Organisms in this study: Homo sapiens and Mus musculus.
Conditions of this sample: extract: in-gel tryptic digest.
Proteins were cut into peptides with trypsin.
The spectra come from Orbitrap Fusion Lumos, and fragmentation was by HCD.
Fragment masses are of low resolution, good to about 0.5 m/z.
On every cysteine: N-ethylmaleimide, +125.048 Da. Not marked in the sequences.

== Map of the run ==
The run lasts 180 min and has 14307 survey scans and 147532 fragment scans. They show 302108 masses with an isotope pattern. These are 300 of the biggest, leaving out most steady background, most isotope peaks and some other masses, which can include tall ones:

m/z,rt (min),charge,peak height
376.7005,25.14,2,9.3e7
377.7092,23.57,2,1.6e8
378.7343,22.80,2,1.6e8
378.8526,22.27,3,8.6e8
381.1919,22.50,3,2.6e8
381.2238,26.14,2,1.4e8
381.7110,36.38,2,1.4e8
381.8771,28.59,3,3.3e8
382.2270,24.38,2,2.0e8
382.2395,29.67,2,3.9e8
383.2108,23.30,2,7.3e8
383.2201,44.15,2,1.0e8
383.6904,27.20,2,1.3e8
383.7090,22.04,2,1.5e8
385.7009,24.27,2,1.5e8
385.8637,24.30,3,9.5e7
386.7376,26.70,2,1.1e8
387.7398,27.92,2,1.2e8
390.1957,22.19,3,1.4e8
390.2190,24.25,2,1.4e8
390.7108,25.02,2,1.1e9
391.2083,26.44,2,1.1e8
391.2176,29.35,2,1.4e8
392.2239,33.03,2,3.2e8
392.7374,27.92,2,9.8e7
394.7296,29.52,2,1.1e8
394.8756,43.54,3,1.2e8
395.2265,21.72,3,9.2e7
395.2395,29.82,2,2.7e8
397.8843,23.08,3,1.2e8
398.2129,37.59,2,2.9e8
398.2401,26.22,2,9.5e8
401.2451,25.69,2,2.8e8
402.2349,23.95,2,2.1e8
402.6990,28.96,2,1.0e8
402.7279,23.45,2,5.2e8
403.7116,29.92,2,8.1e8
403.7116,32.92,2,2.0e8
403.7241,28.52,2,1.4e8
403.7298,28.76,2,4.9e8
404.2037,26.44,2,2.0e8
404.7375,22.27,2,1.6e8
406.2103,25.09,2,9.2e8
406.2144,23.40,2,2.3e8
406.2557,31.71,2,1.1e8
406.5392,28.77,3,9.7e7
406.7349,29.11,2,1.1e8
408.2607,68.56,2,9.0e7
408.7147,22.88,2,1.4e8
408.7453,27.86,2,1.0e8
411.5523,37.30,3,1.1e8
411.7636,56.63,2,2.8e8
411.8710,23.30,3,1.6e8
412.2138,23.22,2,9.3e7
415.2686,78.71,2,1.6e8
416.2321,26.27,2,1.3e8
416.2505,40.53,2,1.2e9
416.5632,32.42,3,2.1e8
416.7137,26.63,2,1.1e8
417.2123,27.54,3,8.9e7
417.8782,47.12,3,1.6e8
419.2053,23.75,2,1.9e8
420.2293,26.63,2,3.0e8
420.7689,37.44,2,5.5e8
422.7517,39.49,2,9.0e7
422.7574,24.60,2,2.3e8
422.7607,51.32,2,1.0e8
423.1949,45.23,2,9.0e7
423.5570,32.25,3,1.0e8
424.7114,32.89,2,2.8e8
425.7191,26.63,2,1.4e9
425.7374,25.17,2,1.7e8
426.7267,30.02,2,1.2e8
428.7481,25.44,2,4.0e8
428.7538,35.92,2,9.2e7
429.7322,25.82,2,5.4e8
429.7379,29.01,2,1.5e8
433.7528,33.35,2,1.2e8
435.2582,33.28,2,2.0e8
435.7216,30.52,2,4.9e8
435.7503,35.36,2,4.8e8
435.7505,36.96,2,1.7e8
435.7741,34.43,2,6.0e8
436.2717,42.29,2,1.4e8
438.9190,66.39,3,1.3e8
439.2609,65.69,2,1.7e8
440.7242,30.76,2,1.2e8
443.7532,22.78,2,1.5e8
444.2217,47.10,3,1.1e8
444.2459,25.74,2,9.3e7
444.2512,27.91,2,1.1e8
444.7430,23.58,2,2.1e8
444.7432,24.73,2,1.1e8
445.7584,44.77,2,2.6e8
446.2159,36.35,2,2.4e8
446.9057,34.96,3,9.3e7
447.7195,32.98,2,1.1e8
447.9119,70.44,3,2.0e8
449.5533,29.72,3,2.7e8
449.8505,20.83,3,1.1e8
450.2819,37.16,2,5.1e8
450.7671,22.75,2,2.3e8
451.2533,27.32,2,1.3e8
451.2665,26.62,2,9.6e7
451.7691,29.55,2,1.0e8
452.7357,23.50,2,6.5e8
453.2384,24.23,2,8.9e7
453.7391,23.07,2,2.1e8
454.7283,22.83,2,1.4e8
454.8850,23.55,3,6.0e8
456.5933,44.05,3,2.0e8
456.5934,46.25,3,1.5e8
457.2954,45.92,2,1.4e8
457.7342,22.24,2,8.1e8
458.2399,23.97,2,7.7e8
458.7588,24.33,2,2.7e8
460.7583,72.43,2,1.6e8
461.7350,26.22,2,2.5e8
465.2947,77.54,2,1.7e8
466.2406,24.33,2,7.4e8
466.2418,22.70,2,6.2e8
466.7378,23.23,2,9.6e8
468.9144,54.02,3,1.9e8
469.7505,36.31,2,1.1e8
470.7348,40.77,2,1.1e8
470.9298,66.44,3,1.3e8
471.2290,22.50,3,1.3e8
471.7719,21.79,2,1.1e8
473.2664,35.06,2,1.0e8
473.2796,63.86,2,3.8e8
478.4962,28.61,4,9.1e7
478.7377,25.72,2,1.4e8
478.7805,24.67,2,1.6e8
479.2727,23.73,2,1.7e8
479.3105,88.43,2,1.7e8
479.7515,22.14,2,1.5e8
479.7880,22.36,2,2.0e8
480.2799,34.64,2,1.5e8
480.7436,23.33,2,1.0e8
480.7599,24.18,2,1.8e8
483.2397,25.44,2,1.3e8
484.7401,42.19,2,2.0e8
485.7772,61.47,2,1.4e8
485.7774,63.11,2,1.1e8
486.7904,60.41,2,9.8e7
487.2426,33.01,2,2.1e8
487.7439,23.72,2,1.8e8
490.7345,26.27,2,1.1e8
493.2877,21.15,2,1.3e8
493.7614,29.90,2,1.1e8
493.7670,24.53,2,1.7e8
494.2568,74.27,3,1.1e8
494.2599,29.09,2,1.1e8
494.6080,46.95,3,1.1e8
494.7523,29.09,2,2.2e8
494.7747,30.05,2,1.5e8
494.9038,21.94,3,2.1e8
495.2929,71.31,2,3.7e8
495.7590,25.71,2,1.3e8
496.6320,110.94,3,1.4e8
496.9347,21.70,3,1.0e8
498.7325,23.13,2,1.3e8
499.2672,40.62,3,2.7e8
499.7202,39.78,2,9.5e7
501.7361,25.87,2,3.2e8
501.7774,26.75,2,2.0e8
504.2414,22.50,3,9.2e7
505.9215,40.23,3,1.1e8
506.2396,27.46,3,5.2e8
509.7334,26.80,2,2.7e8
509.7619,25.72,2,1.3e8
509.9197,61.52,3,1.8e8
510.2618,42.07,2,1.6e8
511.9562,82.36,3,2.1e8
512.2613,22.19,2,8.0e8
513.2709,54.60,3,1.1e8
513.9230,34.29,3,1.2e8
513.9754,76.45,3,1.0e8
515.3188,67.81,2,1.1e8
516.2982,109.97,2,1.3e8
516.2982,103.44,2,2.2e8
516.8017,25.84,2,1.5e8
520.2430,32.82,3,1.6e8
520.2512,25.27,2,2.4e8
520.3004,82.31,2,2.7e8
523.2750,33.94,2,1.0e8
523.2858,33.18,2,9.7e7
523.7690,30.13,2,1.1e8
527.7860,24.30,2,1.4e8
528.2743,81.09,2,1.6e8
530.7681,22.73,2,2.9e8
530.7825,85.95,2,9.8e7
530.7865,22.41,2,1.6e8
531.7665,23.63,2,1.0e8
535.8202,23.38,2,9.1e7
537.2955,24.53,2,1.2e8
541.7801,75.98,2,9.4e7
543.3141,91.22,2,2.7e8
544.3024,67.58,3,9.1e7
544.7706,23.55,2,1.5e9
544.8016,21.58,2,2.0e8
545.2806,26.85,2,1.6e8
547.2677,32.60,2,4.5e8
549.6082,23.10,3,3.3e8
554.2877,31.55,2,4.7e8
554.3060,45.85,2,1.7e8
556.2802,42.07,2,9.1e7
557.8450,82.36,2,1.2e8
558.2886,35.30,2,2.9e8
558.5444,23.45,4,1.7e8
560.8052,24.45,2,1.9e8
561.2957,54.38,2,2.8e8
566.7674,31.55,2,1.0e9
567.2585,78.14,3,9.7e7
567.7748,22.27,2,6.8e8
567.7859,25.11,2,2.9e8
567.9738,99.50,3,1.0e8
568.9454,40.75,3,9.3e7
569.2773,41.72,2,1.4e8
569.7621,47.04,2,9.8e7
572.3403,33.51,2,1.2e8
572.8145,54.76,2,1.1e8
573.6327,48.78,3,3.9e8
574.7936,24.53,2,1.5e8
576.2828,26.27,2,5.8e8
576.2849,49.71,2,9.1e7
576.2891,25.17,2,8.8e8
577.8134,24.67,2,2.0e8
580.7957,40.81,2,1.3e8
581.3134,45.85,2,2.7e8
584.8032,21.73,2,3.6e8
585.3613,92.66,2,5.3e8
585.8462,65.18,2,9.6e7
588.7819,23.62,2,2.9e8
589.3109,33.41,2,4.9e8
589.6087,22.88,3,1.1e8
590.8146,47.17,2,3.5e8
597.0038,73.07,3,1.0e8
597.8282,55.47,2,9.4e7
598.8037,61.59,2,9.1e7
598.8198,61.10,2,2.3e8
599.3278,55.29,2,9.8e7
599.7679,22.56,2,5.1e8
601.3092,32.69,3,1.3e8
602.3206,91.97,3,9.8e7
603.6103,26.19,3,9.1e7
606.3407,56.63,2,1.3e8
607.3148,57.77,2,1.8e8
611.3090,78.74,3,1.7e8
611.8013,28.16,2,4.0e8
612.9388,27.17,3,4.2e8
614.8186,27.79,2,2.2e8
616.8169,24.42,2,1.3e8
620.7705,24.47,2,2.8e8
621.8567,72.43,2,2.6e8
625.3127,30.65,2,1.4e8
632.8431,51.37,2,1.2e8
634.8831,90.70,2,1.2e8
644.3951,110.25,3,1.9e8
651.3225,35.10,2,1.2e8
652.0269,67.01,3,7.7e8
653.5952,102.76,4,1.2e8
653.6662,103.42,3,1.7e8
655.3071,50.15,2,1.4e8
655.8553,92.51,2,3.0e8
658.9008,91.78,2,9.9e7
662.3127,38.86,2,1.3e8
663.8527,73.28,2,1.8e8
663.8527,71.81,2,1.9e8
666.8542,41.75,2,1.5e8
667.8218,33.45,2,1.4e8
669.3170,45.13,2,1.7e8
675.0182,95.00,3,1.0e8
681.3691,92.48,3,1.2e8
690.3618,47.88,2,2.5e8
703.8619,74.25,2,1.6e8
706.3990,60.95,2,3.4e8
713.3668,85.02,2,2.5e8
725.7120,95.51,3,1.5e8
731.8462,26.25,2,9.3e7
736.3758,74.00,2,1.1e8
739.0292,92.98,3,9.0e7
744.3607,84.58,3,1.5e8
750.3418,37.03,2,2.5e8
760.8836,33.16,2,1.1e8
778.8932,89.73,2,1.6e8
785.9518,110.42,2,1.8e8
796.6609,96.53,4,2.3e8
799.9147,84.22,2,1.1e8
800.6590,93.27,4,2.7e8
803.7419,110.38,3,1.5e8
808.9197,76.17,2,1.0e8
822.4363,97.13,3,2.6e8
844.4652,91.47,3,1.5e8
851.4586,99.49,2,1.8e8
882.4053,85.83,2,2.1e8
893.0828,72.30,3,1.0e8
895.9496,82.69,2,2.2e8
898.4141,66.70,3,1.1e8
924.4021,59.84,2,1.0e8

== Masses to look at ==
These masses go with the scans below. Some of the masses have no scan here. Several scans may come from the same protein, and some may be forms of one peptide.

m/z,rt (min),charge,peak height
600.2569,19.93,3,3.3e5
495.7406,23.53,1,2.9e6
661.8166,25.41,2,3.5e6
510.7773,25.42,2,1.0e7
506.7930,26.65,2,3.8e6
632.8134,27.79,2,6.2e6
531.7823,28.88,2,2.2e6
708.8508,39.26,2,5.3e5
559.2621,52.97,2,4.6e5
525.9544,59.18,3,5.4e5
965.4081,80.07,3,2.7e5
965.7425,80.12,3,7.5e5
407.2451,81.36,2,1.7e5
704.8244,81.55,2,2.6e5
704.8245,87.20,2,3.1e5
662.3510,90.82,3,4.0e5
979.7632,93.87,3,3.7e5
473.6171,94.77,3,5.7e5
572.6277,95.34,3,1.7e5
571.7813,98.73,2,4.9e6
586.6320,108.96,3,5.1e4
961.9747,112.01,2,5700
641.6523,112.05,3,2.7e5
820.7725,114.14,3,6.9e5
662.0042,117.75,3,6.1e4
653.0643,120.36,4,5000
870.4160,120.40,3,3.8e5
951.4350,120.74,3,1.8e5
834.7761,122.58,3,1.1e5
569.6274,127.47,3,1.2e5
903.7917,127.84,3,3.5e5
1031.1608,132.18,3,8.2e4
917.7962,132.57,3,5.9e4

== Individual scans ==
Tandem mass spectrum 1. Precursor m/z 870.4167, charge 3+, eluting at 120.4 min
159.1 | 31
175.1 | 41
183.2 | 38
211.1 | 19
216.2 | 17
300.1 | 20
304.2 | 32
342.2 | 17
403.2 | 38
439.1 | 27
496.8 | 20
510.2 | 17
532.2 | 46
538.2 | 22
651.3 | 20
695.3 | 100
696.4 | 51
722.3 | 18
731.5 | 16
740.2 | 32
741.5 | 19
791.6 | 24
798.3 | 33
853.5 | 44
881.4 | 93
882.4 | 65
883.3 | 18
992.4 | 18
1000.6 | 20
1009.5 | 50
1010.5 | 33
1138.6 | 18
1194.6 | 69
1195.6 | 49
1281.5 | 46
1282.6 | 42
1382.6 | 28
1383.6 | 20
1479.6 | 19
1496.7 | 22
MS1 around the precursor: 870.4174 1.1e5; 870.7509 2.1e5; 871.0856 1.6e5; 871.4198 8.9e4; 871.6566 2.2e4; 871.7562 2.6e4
Putative peptide: SDPLCVLFLNTSGQQWYEVER (confident)
From: Copine-3 (CPNE3, O75131, Homo sapiens)
Annotated peaks:
mz,ion
159.1,immonium W
175.1,y1 or a2
300.1,b3
304.2,y2
403.2,y3
532.2,y4
695.3,y5
696.4,y5 iso1
722.3,b6-H2O
740.2,b6
853.5,b7
881.4,y6
882.4,y6 iso1
992.4,y7-NH3
1000.6,b8
1009.5,y7
1010.5,y7 iso1
1194.6,y9
1195.6,y9 iso1
1281.5,y10
1282.6,y10 iso1
1382.6,y11
1383.6,y11 iso1
1479.6,y12-NH3
1496.7,y12

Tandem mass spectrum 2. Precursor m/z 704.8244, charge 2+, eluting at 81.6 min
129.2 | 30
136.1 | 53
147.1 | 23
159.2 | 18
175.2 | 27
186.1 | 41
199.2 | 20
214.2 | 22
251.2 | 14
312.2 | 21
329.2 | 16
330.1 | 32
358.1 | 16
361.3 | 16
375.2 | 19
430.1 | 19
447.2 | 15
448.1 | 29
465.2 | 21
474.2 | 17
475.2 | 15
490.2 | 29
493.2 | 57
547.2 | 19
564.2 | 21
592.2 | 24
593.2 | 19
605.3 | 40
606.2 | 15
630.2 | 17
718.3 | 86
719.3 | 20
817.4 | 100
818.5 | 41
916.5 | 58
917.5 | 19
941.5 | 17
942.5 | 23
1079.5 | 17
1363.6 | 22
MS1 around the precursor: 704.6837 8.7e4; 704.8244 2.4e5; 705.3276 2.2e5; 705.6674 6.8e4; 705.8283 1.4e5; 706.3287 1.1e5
Putative peptide: CTYVVLDEADR (confident)
From: Probable ATP-dependent RNA helicase DDX23 (DDX23, Q9BUQ8, Homo sapiens)
Annotated peaks:
mz,ion
136.1,immonium Y
175.2,y1
312.2,b2-H2O
330.1,b2
361.3,y3
465.2,a3
490.2,y4
493.2,b3
564.2,a4
592.2,b4
605.3,y5
606.2,y5 iso1
718.3,y6
719.3,y6 iso1
817.4,y7
818.5,y7 iso1
916.5,y8
917.5,y8 iso1
1079.5,y9

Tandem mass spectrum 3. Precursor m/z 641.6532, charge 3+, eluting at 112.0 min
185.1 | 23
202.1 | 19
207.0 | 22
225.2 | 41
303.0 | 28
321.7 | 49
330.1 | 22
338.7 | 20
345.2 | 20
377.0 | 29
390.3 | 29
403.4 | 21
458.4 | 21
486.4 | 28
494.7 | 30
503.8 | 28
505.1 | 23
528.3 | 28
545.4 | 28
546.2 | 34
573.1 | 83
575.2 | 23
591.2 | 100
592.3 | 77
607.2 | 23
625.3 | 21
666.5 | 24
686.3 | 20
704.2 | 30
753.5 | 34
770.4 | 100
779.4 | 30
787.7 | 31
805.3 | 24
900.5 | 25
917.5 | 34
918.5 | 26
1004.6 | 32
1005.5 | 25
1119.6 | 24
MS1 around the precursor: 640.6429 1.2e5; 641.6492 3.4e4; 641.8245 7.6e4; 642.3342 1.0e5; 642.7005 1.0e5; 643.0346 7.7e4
Putative peptide: CFNTLTNSFQPSLLGR (confident)
From: Double-stranded RNA-specific adenosine deaminase (ADAR, P55265, Homo sapiens)
Annotated peaks:
mz,ion
321.7,y6^2
345.2,y3
458.4,y4
494.7,b8-H2O^2
503.8,b8^2
528.3,y5-NH3
545.4,y5
573.1,b4-H2O
591.2,b4
625.3,y6-NH3
686.3,b5-H2O
704.2,b5
753.5,y7-NH3
770.4,y7
805.3,b6
900.5,y8-NH3
917.5,y8
918.5,y8 iso1
1004.6,y9
1005.5,y9 iso1

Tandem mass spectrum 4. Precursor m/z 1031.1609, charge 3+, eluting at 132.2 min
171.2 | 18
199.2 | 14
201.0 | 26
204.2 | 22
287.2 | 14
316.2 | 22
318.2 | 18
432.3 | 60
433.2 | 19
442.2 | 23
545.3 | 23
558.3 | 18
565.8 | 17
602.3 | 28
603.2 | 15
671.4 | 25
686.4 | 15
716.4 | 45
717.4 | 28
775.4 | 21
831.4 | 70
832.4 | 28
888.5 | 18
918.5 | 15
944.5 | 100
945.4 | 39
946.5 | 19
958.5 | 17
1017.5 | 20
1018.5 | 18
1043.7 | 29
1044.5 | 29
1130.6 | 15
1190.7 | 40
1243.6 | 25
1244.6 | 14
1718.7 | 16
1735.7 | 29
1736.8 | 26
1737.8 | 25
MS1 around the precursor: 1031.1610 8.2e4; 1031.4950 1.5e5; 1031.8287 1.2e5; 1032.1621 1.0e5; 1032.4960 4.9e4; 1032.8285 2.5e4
Putative peptide: VADSSPFALELLISDDCFVLDNGLCGK (confident)
From: Macrophage-capping protein (CAPG, P40121, Homo sapiens)
Annotated peaks:
mz,ion
171.2,b2
204.2,y2
432.3,y3
433.2,y3 iso1
442.2,b5-H2O
545.3,y4
602.3,y5
686.4,b7-H2O
716.4,y6
775.4,b8
831.4,y7
832.4,y7 iso1
888.5,b9
944.5,y8
945.4,y8 iso1
1017.5,b10
1043.7,y9
1130.6,b11
1190.7,y10
1243.6,b12
1244.6,b12 iso1
1718.7,y14-NH3
1735.7,y14
1736.8,y14 iso1

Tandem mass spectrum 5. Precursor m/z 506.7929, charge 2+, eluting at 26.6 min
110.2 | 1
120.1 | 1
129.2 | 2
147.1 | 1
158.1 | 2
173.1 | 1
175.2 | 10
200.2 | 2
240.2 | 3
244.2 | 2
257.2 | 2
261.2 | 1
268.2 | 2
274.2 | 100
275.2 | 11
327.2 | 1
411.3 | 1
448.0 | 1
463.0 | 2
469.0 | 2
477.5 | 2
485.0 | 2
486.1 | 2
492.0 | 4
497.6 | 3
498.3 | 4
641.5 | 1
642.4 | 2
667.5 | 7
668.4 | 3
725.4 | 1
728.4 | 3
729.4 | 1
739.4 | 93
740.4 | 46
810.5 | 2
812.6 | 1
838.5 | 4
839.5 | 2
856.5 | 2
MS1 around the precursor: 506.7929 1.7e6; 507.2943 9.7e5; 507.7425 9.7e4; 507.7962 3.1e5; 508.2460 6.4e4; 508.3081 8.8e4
Putative peptide: EPKLEAAVR (leaning)
From: UDP-glucose:glycoprotein glucosyltransferase 1 (UGGT1, Q9NYU2, Homo sapiens), if the peptide is right
Annotated peaks:
mz,ion
175.2,y1
257.2,y2-NH3
274.2,y2
668.4,b6
739.4,b7
740.4,b7 iso1
838.5,b8
839.5,b8 iso1

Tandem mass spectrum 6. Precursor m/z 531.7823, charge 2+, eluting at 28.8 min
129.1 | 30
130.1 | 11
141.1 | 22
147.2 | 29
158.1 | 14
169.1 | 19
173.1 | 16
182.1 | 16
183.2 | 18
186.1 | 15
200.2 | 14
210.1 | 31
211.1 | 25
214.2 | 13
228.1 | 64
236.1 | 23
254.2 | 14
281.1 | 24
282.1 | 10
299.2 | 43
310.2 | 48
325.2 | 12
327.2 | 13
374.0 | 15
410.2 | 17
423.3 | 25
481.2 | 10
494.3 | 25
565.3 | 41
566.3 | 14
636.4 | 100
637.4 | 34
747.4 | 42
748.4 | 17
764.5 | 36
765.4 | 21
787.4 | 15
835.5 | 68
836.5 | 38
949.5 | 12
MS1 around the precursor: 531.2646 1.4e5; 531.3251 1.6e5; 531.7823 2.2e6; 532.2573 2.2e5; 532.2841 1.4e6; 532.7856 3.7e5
Putative peptide: (+42.01)-ANAQAAALYK (doubtful)
From: Macrophage-capping protein (CAPG, P40121, Homo sapiens), if the peptide is right
Annotated peaks:
mz,ion
129.1,y1-H2O
147.2,y1
200.2,a2
210.1,b2-H2O
228.1,b2
281.1,b3-H2O
299.2,b3
310.2,y2
410.2,b4-NH3
423.3,y3
481.2,b5-NH3
494.3,y4
565.3,y5
566.3,y5 iso1
636.4,y6
637.4,y6 iso1
747.4,y7-NH3
748.4,y7-NH3 iso1
764.5,y7
765.4,y7 iso1
835.5,y8
836.5,y8 iso1
949.5,y9

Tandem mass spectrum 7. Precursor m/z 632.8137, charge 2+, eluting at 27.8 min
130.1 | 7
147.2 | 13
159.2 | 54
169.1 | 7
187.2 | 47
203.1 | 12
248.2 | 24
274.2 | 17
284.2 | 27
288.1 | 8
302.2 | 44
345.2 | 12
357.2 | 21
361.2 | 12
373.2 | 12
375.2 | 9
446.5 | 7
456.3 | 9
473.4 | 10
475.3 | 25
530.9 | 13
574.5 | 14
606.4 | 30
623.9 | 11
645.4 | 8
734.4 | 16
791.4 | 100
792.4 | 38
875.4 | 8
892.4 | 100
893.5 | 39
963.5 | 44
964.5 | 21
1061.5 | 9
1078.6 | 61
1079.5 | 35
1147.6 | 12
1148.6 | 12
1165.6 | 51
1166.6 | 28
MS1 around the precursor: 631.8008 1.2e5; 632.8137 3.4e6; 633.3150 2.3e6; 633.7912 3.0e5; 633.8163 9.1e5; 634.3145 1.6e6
Putative peptide: VSDATGQMNLTK (confident)
From: Macrophage-capping protein (CAPG, P40121, Homo sapiens)
Annotated peaks:
mz,ion
130.1,y1-NH3
147.2,y1
159.2,a2
169.1,b2-H2O
187.2,b2
248.2,y2
274.2,a3
284.2,b3-H2O
302.2,b3
345.2,a4
361.2,y3
373.2,b4
446.5,y8^2
456.3,b5-H2O
473.4,y9-H2O^2
475.3,y4
530.9,y10-H2O^2
574.5,y11-H2O^2
606.4,y5
623.9,prec-H2O^2
734.4,y6
791.4,y7
792.4,y7 iso1
875.4,y8-NH3
892.4,y8
893.5,y8 iso1
963.5,y9
964.5,y9 iso1
1061.5,y10-NH3
1078.6,y10
1079.5,y10 iso1
1147.6,y11-H2O
1148.6,y11-NH3
1165.6,y11
1166.6,y11 iso1

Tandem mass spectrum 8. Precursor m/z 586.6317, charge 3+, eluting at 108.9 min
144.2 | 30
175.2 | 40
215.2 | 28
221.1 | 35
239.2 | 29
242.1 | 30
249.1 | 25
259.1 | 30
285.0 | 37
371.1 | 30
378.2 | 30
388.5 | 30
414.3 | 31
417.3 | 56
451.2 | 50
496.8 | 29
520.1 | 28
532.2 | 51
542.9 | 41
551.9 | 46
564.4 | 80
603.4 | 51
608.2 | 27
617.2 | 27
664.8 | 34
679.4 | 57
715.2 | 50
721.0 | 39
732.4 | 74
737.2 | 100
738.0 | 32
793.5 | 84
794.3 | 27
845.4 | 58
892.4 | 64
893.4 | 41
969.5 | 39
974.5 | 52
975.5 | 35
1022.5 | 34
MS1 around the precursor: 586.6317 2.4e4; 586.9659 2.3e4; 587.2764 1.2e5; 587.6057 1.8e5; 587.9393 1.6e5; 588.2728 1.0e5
Putative peptide: (+42.01)-ELEELKEIEADLER (fairly confident)
From: Kinetochore protein Spc24 (SPC24, Q8NBT2, Homo sapiens)
Annotated peaks:
mz,ion
144.2,a1
175.2,y1
285.0,b2
414.3,b3
417.3,y3
532.2,y4
551.9,y9^2
603.4,y5
608.2,y10^2
732.4,y6
845.4,y7
974.5,y8
975.5,y8 iso1

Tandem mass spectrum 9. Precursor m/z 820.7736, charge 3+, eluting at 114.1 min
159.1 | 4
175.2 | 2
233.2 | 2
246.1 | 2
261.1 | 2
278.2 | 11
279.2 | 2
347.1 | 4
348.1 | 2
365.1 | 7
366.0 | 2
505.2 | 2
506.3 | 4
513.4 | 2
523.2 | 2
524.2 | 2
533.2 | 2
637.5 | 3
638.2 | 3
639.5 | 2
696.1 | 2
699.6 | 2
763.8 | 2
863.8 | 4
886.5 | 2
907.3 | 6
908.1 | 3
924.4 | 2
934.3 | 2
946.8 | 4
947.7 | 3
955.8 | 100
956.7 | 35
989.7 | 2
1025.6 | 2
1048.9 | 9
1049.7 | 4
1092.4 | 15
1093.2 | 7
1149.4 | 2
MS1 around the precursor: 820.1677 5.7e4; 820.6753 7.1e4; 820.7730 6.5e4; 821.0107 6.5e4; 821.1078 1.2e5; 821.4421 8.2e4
Putative peptide: YNSWPSSLQELLRPTFPGVIR (confident)
From: UDP-glucose:glycoprotein glucosyltransferase 1 (UGGT1, Q9NYU2, Homo sapiens)
Annotated peaks:
mz,ion
159.1,immonium W
175.2,y1
261.1,b2-NH3
278.2,b2
347.1,b3-H2O
365.1,b3
366.0,b3 iso1
533.2,b4-H2O
637.5,y17^3
763.8,y13^2
863.8,y15^2
886.5,y8
955.8,y17^2
1025.6,y9-NH3
1048.9,y18^2
1092.4,y19^2

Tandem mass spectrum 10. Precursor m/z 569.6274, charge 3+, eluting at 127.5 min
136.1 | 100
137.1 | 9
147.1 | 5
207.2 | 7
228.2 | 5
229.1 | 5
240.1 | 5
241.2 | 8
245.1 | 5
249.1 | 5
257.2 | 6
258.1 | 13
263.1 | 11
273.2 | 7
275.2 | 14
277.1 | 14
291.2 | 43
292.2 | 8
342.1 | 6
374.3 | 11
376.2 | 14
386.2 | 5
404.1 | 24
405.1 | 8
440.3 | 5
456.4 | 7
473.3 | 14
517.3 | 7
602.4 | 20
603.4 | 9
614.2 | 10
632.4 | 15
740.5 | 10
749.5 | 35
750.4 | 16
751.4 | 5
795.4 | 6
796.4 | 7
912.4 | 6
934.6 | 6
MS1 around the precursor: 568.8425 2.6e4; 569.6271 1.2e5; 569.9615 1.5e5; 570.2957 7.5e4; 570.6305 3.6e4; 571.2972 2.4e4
Putative peptide: (+42.01)-TFIIDYYFEVVQK (fairly confident)
From: Copine-3 (CPNE3, O75131, Homo sapiens)
Annotated peaks:
mz,ion
136.1,immonium Y
147.1,y1
257.2,y2-H2O
258.1,y2-NH3
263.1,a2
273.2,b2-H2O
275.2,y2
291.2,b2
374.3,y3
376.2,a3
386.2,b3-H2O
404.1,b3
405.1,b3 iso1
473.3,y4
517.3,b4
602.4,y5
603.4,y5 iso1
632.4,b5
749.5,y6
750.4,y6 iso1
795.4,b6
912.4,y7

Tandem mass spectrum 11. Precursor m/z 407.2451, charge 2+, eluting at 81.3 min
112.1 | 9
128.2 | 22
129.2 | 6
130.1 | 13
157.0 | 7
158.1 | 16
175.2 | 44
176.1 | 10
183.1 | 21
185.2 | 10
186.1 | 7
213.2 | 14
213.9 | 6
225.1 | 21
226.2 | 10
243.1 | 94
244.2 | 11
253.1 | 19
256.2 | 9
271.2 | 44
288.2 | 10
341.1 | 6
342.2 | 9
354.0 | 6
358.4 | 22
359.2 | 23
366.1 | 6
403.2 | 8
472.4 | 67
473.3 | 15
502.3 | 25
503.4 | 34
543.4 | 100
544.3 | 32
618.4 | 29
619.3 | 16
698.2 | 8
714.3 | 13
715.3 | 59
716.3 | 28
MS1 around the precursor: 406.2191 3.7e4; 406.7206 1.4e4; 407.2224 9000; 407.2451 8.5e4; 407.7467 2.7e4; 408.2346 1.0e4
Putative peptide: (+42.01)-DLALAIR (leaning)
From: Macrophage-capping protein (CAPG, P40121, Homo sapiens), if the peptide is right
Annotated peaks:
mz,ion
130.1,a1
157.0,y1-H2O
158.1,b1
175.2,y1
243.1,a2
253.1,b2-H2O
271.2,b2
288.2,y2
341.1,y3-H2O
342.2,b3
359.2,y3
472.4,y4
473.3,y4 iso1
543.4,y5
544.3,y5 iso1

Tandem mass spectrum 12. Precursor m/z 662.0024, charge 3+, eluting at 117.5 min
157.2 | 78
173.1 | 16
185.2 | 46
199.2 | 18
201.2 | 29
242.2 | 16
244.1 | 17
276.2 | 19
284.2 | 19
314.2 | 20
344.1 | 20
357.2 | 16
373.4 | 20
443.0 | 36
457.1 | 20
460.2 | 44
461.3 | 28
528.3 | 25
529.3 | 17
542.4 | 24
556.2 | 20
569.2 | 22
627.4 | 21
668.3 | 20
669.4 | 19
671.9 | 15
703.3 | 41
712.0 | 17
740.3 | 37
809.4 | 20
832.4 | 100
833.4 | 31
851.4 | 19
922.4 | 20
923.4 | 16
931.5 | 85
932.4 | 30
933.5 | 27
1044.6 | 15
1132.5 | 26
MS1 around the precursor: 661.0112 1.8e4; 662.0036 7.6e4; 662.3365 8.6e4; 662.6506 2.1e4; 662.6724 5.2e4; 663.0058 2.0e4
Putative peptide: AIVDCIISIVEENPESK (confident)
From: Coatomer subunit gamma-2 (COPG2, Q9UBF2, Homo sapiens)
Annotated peaks:
mz,ion
157.2,a2
185.2,b2
284.2,b3
460.2,y4
556.2,y5-H2O
627.4,b5
703.3,y6
740.3,b6
832.4,y7
833.4,y7 iso1
922.4,b8-H2O
931.5,y8
932.4,y8 iso1
1044.6,y9

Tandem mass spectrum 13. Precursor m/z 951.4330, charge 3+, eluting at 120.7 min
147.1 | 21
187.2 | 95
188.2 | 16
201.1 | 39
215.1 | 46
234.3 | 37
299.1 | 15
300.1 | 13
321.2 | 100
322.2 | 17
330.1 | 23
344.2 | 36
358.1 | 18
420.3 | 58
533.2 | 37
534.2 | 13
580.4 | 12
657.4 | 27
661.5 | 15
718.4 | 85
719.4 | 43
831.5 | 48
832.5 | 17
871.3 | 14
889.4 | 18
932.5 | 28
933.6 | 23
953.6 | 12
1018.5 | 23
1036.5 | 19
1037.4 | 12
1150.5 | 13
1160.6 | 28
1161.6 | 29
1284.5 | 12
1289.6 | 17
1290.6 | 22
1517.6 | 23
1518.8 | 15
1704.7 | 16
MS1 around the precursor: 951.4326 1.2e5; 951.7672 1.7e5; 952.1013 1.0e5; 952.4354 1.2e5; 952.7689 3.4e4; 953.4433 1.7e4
Putative peptide: TIELSDDDFLGECECTLGQIVSSK (confident)
From: Copine-3 (CPNE3, O75131, Homo sapiens)
Annotated peaks:
mz,ion
147.1,y1
187.2,a2
215.1,b2
234.3,y2
321.2,y3
330.1,b6^2
344.2,b3
420.3,y4
533.2,y5
534.2,y5 iso1
661.5,y6
718.4,y7
719.4,y7 iso1
831.5,y8
832.5,y8 iso1
871.3,b8-H2O
889.4,b8
932.5,y9
1018.5,b9-H2O
1036.5,b9
1037.4,b9 iso1
1160.6,y10
1289.6,y11
1517.6,y12
1518.8,y12 iso1

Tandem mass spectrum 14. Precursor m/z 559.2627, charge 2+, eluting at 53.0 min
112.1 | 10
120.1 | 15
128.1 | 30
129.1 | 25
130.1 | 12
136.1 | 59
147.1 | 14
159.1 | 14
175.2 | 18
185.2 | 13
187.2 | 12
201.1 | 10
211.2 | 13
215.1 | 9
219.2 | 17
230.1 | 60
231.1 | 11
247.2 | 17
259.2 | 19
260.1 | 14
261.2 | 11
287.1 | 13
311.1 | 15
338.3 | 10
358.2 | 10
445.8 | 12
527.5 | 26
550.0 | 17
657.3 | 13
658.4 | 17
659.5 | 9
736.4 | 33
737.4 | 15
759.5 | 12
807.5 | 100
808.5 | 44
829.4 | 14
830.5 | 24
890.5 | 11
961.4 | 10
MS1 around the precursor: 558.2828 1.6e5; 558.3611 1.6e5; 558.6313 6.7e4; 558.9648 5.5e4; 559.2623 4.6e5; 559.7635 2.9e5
Putative peptide: not identified

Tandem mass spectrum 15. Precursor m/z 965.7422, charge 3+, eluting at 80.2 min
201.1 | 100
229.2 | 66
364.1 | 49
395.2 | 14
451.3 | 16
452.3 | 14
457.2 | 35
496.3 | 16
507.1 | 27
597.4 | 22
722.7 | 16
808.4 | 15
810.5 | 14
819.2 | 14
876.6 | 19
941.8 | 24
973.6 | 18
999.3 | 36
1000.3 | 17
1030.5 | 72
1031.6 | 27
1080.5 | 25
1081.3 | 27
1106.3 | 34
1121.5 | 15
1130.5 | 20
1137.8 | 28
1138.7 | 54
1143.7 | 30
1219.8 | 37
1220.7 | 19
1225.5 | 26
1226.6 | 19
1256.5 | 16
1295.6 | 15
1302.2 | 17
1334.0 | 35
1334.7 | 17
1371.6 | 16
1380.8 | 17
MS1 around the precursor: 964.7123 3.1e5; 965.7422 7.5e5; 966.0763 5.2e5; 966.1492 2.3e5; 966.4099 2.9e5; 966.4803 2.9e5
Putative peptide: VECYDYDNDGSHDLIGTFQTTM(+15.99)TK selected as M+1 (fairly confident); VECYDYDN(+0.98)DGSHDLIGTFQTTM(+15.99)TK (doubtful)
From: Copine-3 (CPNE3, O75131, Homo sapiens)
Annotated peaks (best match):
mz,ion
201.1,a2
229.2,b2
395.2,y3
457.2,b3
496.3,y4
597.4,y5
876.6,b14^2
941.8,y17^2
973.6,y8
999.3,y18^2
1030.5,y9
1031.6,y9 iso1
1080.5,y19^2
1143.7,y10
1219.8,y21^2
1225.5,b9-NH3
1226.6,b9-NH3 iso1
1334.0,y22^2
1371.6,y12

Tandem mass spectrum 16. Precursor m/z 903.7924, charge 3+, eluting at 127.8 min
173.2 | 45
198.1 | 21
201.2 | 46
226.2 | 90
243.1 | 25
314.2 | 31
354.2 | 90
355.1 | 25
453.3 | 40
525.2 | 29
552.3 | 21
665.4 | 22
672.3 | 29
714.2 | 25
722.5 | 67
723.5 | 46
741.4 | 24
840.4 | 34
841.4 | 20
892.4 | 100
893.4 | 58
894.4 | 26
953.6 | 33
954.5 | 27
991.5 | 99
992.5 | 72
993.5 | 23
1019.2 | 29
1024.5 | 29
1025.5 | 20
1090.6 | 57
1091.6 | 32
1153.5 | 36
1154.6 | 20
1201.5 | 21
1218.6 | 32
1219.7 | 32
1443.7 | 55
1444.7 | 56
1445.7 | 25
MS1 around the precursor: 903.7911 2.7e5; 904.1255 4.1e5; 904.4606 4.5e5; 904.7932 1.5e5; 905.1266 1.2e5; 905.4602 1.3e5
Putative peptide: EALAQCVLAEIPQQVVGYFNTYK (confident)
From: Copine-3 (CPNE3, O75131, Homo sapiens)
Annotated peaks:
mz,ion
173.2,a2
201.2,b2
314.2,b3
525.2,y4
672.3,y5
722.5,y12^2
741.4,b6
840.4,b7
841.4,b7 iso1
892.4,y7
893.4,y7 iso1
953.6,b8
991.5,y8
992.5,y8 iso1
1024.5,b9
1025.5,b9 iso1
1090.6,y9
1091.6,y9 iso1
1153.5,b10
1154.6,b10 iso1
1201.5,y10-NH3
1218.6,y10
1443.7,y12
1444.7,y12 iso1

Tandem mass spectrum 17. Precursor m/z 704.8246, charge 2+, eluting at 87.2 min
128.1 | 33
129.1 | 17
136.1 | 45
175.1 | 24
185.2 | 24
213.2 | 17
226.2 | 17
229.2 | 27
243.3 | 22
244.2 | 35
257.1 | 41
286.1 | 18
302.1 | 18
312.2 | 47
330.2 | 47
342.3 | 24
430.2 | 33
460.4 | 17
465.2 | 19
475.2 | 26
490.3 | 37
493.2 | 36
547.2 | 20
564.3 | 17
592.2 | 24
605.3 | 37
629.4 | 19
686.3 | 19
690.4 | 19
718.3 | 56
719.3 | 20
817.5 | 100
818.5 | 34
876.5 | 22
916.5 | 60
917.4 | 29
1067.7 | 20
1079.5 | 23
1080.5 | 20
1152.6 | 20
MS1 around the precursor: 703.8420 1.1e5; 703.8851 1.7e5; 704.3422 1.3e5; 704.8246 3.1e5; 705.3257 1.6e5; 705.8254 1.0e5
Same precursor as scan 2, but 6 min later. Recurring here: scan 2's b4, y1, y4, y5, y6, y7, y8 and y9.
Putative peptide: CTYVVLDEADR (confident)
From: Probable ATP-dependent RNA helicase DDX23 (DDX23, Q9BUQ8, Homo sapiens)
Annotated peaks:
mz,ion
136.1,immonium Y
175.1,y1
302.1,a2
330.2,b2
465.2,a3
475.2,b3-H2O
490.3,y4
493.2,b3
564.3,a4
592.2,b4
605.3,y5
718.3,y6
719.3,y6 iso1
817.5,y7
818.5,y7 iso1
916.5,y8
917.4,y8 iso1
1079.5,y9
1080.5,y9 iso1

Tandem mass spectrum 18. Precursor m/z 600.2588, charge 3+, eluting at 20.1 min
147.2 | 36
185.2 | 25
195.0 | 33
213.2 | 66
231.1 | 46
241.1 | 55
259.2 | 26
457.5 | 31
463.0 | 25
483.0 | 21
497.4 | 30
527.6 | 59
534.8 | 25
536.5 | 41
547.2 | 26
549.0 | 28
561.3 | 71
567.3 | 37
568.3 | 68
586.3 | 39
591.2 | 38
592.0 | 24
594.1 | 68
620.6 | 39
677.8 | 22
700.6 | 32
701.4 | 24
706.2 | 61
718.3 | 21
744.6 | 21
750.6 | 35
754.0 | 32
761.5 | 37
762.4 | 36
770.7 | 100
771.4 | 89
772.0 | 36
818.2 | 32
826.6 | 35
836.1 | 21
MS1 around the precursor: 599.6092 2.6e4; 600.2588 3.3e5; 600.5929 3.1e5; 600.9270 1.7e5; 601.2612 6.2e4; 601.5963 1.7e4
Putative peptide: (+42.01)-SEESSHYSTEKESEK (tentative)
From: Double-stranded RNA-specific adenosine deaminase (ADAR, P55265, Homo sapiens), if the peptide is right
Annotated peaks:
mz,ion
147.2,y1
231.1,a2
259.2,b2 or y2-NH3
706.2,y12^2
770.7,y13^2

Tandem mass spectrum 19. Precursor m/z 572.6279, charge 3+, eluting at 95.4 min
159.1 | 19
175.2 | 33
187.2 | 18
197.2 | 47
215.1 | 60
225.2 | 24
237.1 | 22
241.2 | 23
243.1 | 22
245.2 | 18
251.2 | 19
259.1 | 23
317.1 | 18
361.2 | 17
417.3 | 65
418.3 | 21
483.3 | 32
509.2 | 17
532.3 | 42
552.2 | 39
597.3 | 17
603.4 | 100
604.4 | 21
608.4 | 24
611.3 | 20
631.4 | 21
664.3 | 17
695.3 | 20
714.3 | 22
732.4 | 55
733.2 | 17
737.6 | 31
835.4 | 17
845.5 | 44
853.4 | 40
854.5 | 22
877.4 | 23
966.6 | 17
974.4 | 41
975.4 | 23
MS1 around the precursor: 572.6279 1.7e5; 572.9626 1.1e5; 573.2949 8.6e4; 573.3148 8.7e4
Compared with scan 8, the neutral mass is about 42.01 Da lighter. Shared peaks include scan 8's y3, y4, y5, y6, y7, y8, y9^2 and y10^2. Shifted by that mass: that scan's b2 to 243.1.
Putative peptide: ELEELKEIEADLER (confident)
From: Kinetochore protein Spc24 (SPC24, Q8NBT2, Homo sapiens)
Annotated peaks:
mz,ion
175.2,y1
215.1,a2
225.2,b2-H2O
243.1,b2
251.2,b4^2
417.3,y3
418.3,y3 iso1
483.3,b4-H2O
532.3,y4
552.2,y9^2
603.4,y5
604.4,y5 iso1
608.4,y10^2
732.4,y6
737.6,y12^2
845.5,y7
853.4,b7-H2O
854.5,b7-H2O iso1
966.6,b8-H2O
974.4,y8
975.4,y8 iso1

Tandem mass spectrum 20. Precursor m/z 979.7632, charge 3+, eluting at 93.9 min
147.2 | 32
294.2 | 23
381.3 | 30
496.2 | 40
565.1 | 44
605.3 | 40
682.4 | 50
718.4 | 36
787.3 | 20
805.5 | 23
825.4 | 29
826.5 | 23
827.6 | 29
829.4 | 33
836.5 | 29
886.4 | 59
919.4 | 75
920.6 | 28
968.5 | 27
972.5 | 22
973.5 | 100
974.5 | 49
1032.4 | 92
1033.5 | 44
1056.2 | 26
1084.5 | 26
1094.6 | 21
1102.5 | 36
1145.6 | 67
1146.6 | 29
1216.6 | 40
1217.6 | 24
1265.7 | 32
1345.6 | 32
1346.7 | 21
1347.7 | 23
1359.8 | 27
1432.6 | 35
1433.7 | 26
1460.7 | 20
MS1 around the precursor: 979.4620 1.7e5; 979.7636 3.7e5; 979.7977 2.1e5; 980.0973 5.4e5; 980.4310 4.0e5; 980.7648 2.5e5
Putative peptide: KADM(+15.99)VNEDLLSDGTSENESGFWDSFK (confident)
From: UDP-glucose:glycoprotein glucosyltransferase 1 (UGGT1, Q9NYU2, Homo sapiens)
Annotated peaks:
mz,ion
147.2,y1
294.2,y2
381.3,y3
496.2,y4
682.4,y5
829.4,y6
886.4,y7
919.4,b8
920.6,b8 iso1
973.5,y8
974.5,y8 iso1
1032.4,b9
1033.5,b9 iso1
1084.5,y9-H2O
1102.5,y9
1145.6,b10
1146.6,b10 iso1
1216.6,y10
1217.6,y10 iso1
1345.6,y11
1346.7,y11 iso1
1347.7,b12
1432.6,y12
1433.7,y12 iso1

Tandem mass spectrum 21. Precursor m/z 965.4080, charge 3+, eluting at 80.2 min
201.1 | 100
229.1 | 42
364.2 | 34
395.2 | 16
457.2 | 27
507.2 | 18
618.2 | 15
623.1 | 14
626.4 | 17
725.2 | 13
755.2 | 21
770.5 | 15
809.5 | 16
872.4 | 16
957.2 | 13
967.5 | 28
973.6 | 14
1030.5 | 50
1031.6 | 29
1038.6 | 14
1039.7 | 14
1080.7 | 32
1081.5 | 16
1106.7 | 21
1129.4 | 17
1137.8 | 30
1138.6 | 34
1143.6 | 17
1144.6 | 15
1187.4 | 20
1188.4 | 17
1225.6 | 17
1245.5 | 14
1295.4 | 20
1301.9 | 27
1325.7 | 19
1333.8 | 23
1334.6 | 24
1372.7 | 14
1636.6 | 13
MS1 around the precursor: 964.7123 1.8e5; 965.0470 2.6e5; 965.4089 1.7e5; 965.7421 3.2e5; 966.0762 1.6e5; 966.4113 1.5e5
Putative peptide: VECYDYDNDGSHDLIGTFQTTM(+15.99)TK (fairly confident)
From: Copine-3 (CPNE3, O75131, Homo sapiens)
Annotated peaks:
mz,ion
201.1,a2
229.1,b2
395.2,y3
457.2,b3
725.2,y6
755.2,y13^2
872.4,y7
973.6,y8
1030.5,y9
1031.6,y9 iso1
1080.7,y19^2
1137.8,y20^2
1143.6,y10
1144.6,y10 iso1
1333.8,y22^2

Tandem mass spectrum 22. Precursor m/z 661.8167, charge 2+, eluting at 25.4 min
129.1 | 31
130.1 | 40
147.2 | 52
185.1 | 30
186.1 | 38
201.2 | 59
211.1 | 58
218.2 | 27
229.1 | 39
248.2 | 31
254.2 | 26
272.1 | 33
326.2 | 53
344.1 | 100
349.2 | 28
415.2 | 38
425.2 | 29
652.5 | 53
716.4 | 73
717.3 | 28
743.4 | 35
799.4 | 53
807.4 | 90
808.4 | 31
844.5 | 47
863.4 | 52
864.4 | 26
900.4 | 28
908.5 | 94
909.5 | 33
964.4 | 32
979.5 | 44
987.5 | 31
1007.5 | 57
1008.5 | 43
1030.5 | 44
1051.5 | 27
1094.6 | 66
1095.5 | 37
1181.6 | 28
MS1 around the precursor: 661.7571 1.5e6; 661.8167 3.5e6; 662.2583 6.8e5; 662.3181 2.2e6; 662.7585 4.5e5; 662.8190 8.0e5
Putative peptide: (+42.01)-VSDATGQM(+15.99)NLTK (fairly confident)
From: Macrophage-capping protein (CAPG, P40121, Homo sapiens)
Annotated peaks:
mz,ion
129.1,y1-H2O
147.2,y1
201.2,a2
211.1,b2-H2O
229.1,b2
248.2,y2
326.2,b3-H2O
344.1,b3
415.2,b4
807.4,y7
808.4,y7 iso1
908.5,y8
909.5,y8 iso1
979.5,y9
1094.6,y10
1095.5,y10 iso1
1181.6,y11

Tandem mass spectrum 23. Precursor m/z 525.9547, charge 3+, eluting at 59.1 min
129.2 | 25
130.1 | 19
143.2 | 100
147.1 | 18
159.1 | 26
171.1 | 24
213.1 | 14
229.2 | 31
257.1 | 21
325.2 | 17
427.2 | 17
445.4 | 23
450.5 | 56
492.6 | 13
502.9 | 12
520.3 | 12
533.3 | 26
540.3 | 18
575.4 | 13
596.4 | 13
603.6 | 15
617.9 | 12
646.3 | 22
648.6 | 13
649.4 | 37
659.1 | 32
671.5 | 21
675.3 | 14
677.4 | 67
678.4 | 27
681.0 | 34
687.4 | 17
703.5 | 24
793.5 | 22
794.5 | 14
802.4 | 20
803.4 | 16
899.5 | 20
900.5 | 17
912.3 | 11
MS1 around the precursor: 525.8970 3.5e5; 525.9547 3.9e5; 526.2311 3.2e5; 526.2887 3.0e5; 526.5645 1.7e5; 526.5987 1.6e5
Putative peptide: (+42.01)-LRDLHPDLEGQLK (leaning)
From: UDP-glucose:glycoprotein glucosyltransferase 1 (UGGT1, Q9NYU2, Homo sapiens), if the peptide is right
Annotated peaks:
mz,ion
129.2,y1-H2O
147.1,y1
427.2,b3
445.4,y4 or b7^2
450.5,y8^2
520.3,prec-H2O^3
540.3,b4
575.4,y10^2
649.4,a5
659.1,b11^2
677.4,b5
678.4,b5 iso1
687.4,y6
802.4,y7
899.5,y8

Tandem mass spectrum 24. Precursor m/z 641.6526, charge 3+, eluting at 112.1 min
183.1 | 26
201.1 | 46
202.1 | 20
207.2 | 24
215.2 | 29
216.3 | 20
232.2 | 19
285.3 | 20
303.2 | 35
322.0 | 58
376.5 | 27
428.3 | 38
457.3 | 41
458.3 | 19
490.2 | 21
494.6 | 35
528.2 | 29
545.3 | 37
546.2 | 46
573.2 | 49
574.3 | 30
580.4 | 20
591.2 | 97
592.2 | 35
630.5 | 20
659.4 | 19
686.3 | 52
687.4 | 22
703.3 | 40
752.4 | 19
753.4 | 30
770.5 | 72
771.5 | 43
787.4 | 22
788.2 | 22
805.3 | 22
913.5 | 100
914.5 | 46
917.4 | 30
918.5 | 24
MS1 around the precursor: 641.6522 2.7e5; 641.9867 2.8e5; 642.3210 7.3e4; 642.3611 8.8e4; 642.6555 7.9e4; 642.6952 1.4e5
The same precursor as scan 3 and at about the same time. Shared peaks include scan 3's b4, b6, y4, y5, y7 and y8.
Putative peptide: CFNTLTNSFQPSLLGR (confident)
From: Double-stranded RNA-specific adenosine deaminase (ADAR, P55265, Homo sapiens)
Annotated peaks:
mz,ion
201.1,a1
215.2,y2-NH3
232.2,y2
458.3,y4
490.2,b3
545.3,y5
573.2,b4-H2O
591.2,b4
592.2,b4 iso1
686.3,b5-H2O
687.4,b5-H2O iso1
752.4,y7-H2O
770.5,y7
771.5,y7 iso1
787.4,b6-H2O
805.3,b6
917.4,y8

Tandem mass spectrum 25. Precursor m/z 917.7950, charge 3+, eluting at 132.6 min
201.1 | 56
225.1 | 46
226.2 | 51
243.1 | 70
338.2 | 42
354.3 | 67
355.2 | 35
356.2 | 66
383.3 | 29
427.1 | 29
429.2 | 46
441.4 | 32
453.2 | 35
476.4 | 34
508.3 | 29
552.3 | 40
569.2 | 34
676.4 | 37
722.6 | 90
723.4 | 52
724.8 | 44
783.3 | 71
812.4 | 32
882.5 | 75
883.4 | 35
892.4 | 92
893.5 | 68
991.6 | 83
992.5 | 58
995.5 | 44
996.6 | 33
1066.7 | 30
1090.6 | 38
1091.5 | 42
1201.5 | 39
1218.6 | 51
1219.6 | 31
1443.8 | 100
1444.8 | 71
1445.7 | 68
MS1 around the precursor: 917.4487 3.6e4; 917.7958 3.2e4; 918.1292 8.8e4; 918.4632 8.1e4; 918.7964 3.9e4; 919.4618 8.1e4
Against scan 16, this peptide measures about 42.01 Da heavier. Shared peaks include scan 16's y7, y8, y9, y10, y12 and y12^2. Moved by the same mass: that scan's b2 to 243.1, b3 to 356.2, b6 to 783.3, b7 to 882.5, b8 to 995.5.
Putative peptide: (+42.01)-EALAQCVLAEIPQQVVGYFNTYK (leaning)
From: Copine-3 (CPNE3, O75131, Homo sapiens), if the peptide is right
Annotated peaks:
mz,ion
225.1,b2-H2O
243.1,b2
338.2,b3-H2O
356.2,b3
383.3,b6-H2O^2
427.1,b4
508.3,y4-NH3
722.6,y12^2
783.3,b6
882.5,b7
883.4,b7 iso1
892.4,y7
893.5,y7 iso1
991.6,y8
992.5,y8 iso1
995.5,b8
996.6,b8 iso1
1090.6,y9
1218.6,y10
1219.6,y10 iso1
1443.8,y12
1444.8,y12 iso1

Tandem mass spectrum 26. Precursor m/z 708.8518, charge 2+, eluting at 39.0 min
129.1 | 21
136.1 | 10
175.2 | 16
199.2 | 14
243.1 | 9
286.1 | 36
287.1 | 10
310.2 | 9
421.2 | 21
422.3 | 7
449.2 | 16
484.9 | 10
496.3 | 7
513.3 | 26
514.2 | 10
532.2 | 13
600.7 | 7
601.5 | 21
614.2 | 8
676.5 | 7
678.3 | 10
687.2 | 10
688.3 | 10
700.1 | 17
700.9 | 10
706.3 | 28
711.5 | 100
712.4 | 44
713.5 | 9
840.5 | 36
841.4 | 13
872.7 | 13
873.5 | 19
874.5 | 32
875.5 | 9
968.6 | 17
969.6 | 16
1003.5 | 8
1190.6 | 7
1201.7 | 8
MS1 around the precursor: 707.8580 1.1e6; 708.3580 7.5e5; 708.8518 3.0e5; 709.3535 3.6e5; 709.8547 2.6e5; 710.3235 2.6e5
Putative peptide: CGYKEPTPIQR (confident)
From: Probable ATP-dependent RNA helicase DDX23 (DDX23, Q9BUQ8, Homo sapiens)
Annotated peaks:
mz,ion
136.1,immonium Y
175.2,y1
286.1,b2
421.2,a3
449.2,b3
484.9,y8^2
496.3,y4-NH3
513.3,y4
514.2,y4 iso1
700.1,prec-H2O^2
706.3,b5
711.5,y6
712.4,y6 iso1
840.5,y7
841.4,y7 iso1
968.6,y8

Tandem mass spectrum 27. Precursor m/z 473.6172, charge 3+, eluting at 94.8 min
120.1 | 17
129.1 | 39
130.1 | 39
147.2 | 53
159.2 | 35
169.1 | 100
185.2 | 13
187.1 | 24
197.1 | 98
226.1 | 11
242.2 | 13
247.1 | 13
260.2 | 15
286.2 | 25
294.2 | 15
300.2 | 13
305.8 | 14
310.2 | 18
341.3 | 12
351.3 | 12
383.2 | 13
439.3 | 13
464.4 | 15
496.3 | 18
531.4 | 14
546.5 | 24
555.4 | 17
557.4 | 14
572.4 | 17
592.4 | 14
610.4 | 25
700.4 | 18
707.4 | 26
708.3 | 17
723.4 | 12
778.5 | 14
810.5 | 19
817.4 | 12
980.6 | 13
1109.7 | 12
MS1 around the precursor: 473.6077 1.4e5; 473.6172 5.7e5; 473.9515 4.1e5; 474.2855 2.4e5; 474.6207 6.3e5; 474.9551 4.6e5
Putative peptide: (+26.02)-LGIEGLSLHNVLK (fairly confident)
From: UDP-glucose:glycoprotein glucosyltransferase 1 (UGGT1, Q9NYU2, Homo sapiens)
Annotated peaks:
mz,ion
129.1,y1-H2O
130.1,y1-NH3
147.2,y1
169.1,a2
197.1,b2
242.2,y2-H2O or y6^3
260.2,y2
310.2,b3
341.3,y3-H2O
439.3,b4
496.3,b5
546.5,y10-H2O^2
555.4,y10^2
592.4,y5-H2O
610.4,y5
723.4,y6
810.5,y7
980.6,y9
1109.7,y10

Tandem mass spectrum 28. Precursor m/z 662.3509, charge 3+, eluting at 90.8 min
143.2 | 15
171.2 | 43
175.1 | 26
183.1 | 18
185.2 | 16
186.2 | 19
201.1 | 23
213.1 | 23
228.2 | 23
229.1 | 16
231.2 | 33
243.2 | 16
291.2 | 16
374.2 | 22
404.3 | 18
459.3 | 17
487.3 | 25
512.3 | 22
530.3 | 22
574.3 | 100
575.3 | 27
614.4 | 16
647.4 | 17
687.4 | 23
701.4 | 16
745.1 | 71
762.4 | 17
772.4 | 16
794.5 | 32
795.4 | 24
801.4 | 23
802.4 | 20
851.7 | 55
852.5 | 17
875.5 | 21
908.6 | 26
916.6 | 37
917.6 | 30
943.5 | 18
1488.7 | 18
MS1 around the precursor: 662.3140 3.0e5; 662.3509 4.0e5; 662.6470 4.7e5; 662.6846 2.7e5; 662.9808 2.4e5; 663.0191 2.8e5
Putative peptide: VALNVSCANLLDKDIGSK (confident)
From: Copine-3 (CPNE3, O75131, Homo sapiens)
Annotated peaks:
mz,ion
143.2,a2
171.2,b2
291.2,y3
404.3,y4
530.3,y14^3
647.4,y6
701.4,y12^2
745.1,y13^2
762.4,y7
794.5,y14^2
851.7,y15^2
875.5,y8
943.5,y17^2
1488.7,y13

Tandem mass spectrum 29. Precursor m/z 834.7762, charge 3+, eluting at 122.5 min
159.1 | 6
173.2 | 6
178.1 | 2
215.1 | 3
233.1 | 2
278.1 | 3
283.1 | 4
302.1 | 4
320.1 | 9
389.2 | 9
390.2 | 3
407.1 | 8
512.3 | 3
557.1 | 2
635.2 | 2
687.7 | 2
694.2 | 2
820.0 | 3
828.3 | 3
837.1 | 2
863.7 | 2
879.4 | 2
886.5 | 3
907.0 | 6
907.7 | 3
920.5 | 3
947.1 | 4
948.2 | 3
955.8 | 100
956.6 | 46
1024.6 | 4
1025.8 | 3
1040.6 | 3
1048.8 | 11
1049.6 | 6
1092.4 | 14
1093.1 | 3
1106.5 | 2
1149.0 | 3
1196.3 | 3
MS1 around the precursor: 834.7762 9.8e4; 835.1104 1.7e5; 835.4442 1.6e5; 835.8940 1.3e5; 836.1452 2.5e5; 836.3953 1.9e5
Against scan 9, this peptide measures about 42.01 Da heavier. Shared peaks include that scan's y8, y15^2, y17^2, y18^2 and y19^2. Moved by the same mass: scan 9's b2 to 320.1, b3 to 407.1.
Putative peptide: (+42.01)-YNSWPSSLQELLRPTFPGVIR (fairly confident)
From: UDP-glucose:glycoprotein glucosyltransferase 1 (UGGT1, Q9NYU2, Homo sapiens)
Annotated peaks:
mz,ion
159.1,immonium W
178.1,a1
302.1,b2-H2O
320.1,b2
389.2,b3-H2O or b6^2
407.1,b3
635.2,y11^2
820.0,y14^2
863.7,y15^2
886.5,y8
907.0,y16^2
955.8,y17^2
1024.6,y9-H2O
1025.8,y9-H2O iso1
1048.8,y18^2
1092.4,y19^2

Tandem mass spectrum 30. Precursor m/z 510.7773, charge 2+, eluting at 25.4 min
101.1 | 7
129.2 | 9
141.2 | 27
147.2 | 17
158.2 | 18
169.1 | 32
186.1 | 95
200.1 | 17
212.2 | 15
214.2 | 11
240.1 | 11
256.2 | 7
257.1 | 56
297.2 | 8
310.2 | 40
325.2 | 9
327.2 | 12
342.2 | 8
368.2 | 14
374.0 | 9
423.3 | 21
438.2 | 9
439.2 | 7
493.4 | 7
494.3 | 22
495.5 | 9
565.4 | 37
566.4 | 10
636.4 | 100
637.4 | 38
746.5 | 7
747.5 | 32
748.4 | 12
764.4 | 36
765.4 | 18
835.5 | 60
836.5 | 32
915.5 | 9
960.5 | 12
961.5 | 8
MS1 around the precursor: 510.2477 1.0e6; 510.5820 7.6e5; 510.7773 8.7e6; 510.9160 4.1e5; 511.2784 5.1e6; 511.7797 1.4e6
Putative peptide: ANAQAAALYK (confident)
From: Macrophage-capping protein (CAPG, P40121, Homo sapiens)
Annotated peaks:
mz,ion
129.2,y1-H2O
147.2,y1
158.2,a2
169.1,b2-NH3
186.1,b2
240.1,b3-NH3
257.1,b3
310.2,y2
368.2,b4-NH3
423.3,y3
438.2,b5-H2O
494.3,y4
495.5,y4 iso1
565.4,y5
566.4,y5 iso1
636.4,y6
637.4,y6 iso1
746.5,y7-H2O
747.5,y7-NH3
748.4,y7-NH3 iso1
764.4,y7
765.4,y7 iso1
835.5,y8
836.5,y8 iso1

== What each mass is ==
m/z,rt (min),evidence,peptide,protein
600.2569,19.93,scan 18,(+42.01)-SEESSHYSTEKESEK (only a guess),"ADAR, if the peptide is right"
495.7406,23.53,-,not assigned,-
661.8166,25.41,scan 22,(+42.01)-VSDATGQM(+15.99)NLTK,CAPG
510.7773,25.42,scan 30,ANAQAAALYK,CAPG
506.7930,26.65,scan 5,EPKLEAAVR (uncertain),"UGGT1, if the peptide is right"
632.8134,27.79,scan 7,VSDATGQMNLTK,CAPG
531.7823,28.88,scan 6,(+42.01)-ANAQAAALYK (only a guess),"CAPG, if the peptide is right"
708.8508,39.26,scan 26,CGYKEPTPIQR,DDX23
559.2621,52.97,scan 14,not assigned,-
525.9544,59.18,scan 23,(+42.01)-LRDLHPDLEGQLK (uncertain),"UGGT1, if the peptide is right"
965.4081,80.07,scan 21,VECYDYDNDGSHDLIGTFQTTM(+15.99)TK,CPNE3
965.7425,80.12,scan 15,VECYDYDNDGSHDLIGTFQTTM(+15.99)TK selected as M+1,CPNE3
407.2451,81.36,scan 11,(+42.01)-DLALAIR (uncertain),"CAPG, if the peptide is right"
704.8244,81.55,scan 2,CTYVVLDEADR,DDX23
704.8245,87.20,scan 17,CTYVVLDEADR,DDX23
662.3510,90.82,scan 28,VALNVSCANLLDKDIGSK,CPNE3
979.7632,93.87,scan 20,KADM(+15.99)VNEDLLSDGTSENESGFWDSFK,UGGT1
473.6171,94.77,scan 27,(+26.02)-LGIEGLSLHNVLK,UGGT1
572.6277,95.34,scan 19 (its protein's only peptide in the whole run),ELEELKEIEADLER,SPC24 (rests on one peptide)
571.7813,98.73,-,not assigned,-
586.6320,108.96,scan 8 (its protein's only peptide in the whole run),(+42.01)-ELEELKEIEADLER,SPC24 (rests on one peptide)
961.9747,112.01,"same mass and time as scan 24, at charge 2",CFNTLTNSFQPSLLGR,ADAR
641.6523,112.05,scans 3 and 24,CFNTLTNSFQPSLLGR,ADAR
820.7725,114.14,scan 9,YNSWPSSLQELLRPTFPGVIR,UGGT1
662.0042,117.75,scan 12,AIVDCIISIVEENPESK,COPG2
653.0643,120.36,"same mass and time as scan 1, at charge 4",SDPLCVLFLNTSGQQWYEVER,CPNE3
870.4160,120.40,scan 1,SDPLCVLFLNTSGQQWYEVER,CPNE3
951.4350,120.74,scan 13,TIELSDDDFLGECECTLGQIVSSK,CPNE3
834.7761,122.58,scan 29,(+42.01)-YNSWPSSLQELLRPTFPGVIR,UGGT1
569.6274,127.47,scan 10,(+42.01)-TFIIDYYFEVVQK,CPNE3
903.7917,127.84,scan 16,EALAQCVLAEIPQQVVGYFNTYK,CPNE3
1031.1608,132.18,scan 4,VADSSPFALELLISDDCFVLDNGLCGK,CAPG
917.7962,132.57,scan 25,(+42.01)-EALAQCVLAEIPQQVVGYFNTYK (uncertain),"CPNE3, if the peptide is right"

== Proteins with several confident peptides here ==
- Scans 1, 10, 13, 15, 16, 21 and 28: 6 peptides of Copine-3 (CPNE3, O75131, Homo sapiens). These scans cover residues 9-47, 62-74, 86-109, 212-235 and 501-523 of its 537 residues. Scan 25 may belong here too.
- Scans 2, 17 and 26: 2 peptides of Probable ATP-dependent RNA helicase DDX23 (DDX23, Q9BUQ8, Homo sapiens). These scans cover residues 409-419 and 543-553 of its 820 residues.
- Scans 4, 7, 22 and 30: 3 peptides of Macrophage-capping protein (CAPG, P40121, Homo sapiens). These scans cover residues 244-292 of its 348 residues. Scans 6 and 11 may belong here too.
- Scans 9, 20, 27 and 29: 3 peptides of UDP-glucose:glycoprotein glucosyltransferase 1 (UGGT1, Q9NYU2, Homo sapiens). These scans cover residues 427-439, 470-490 and 1212-1237 of its 1555 residues. Scans 5 and 23 may belong here too.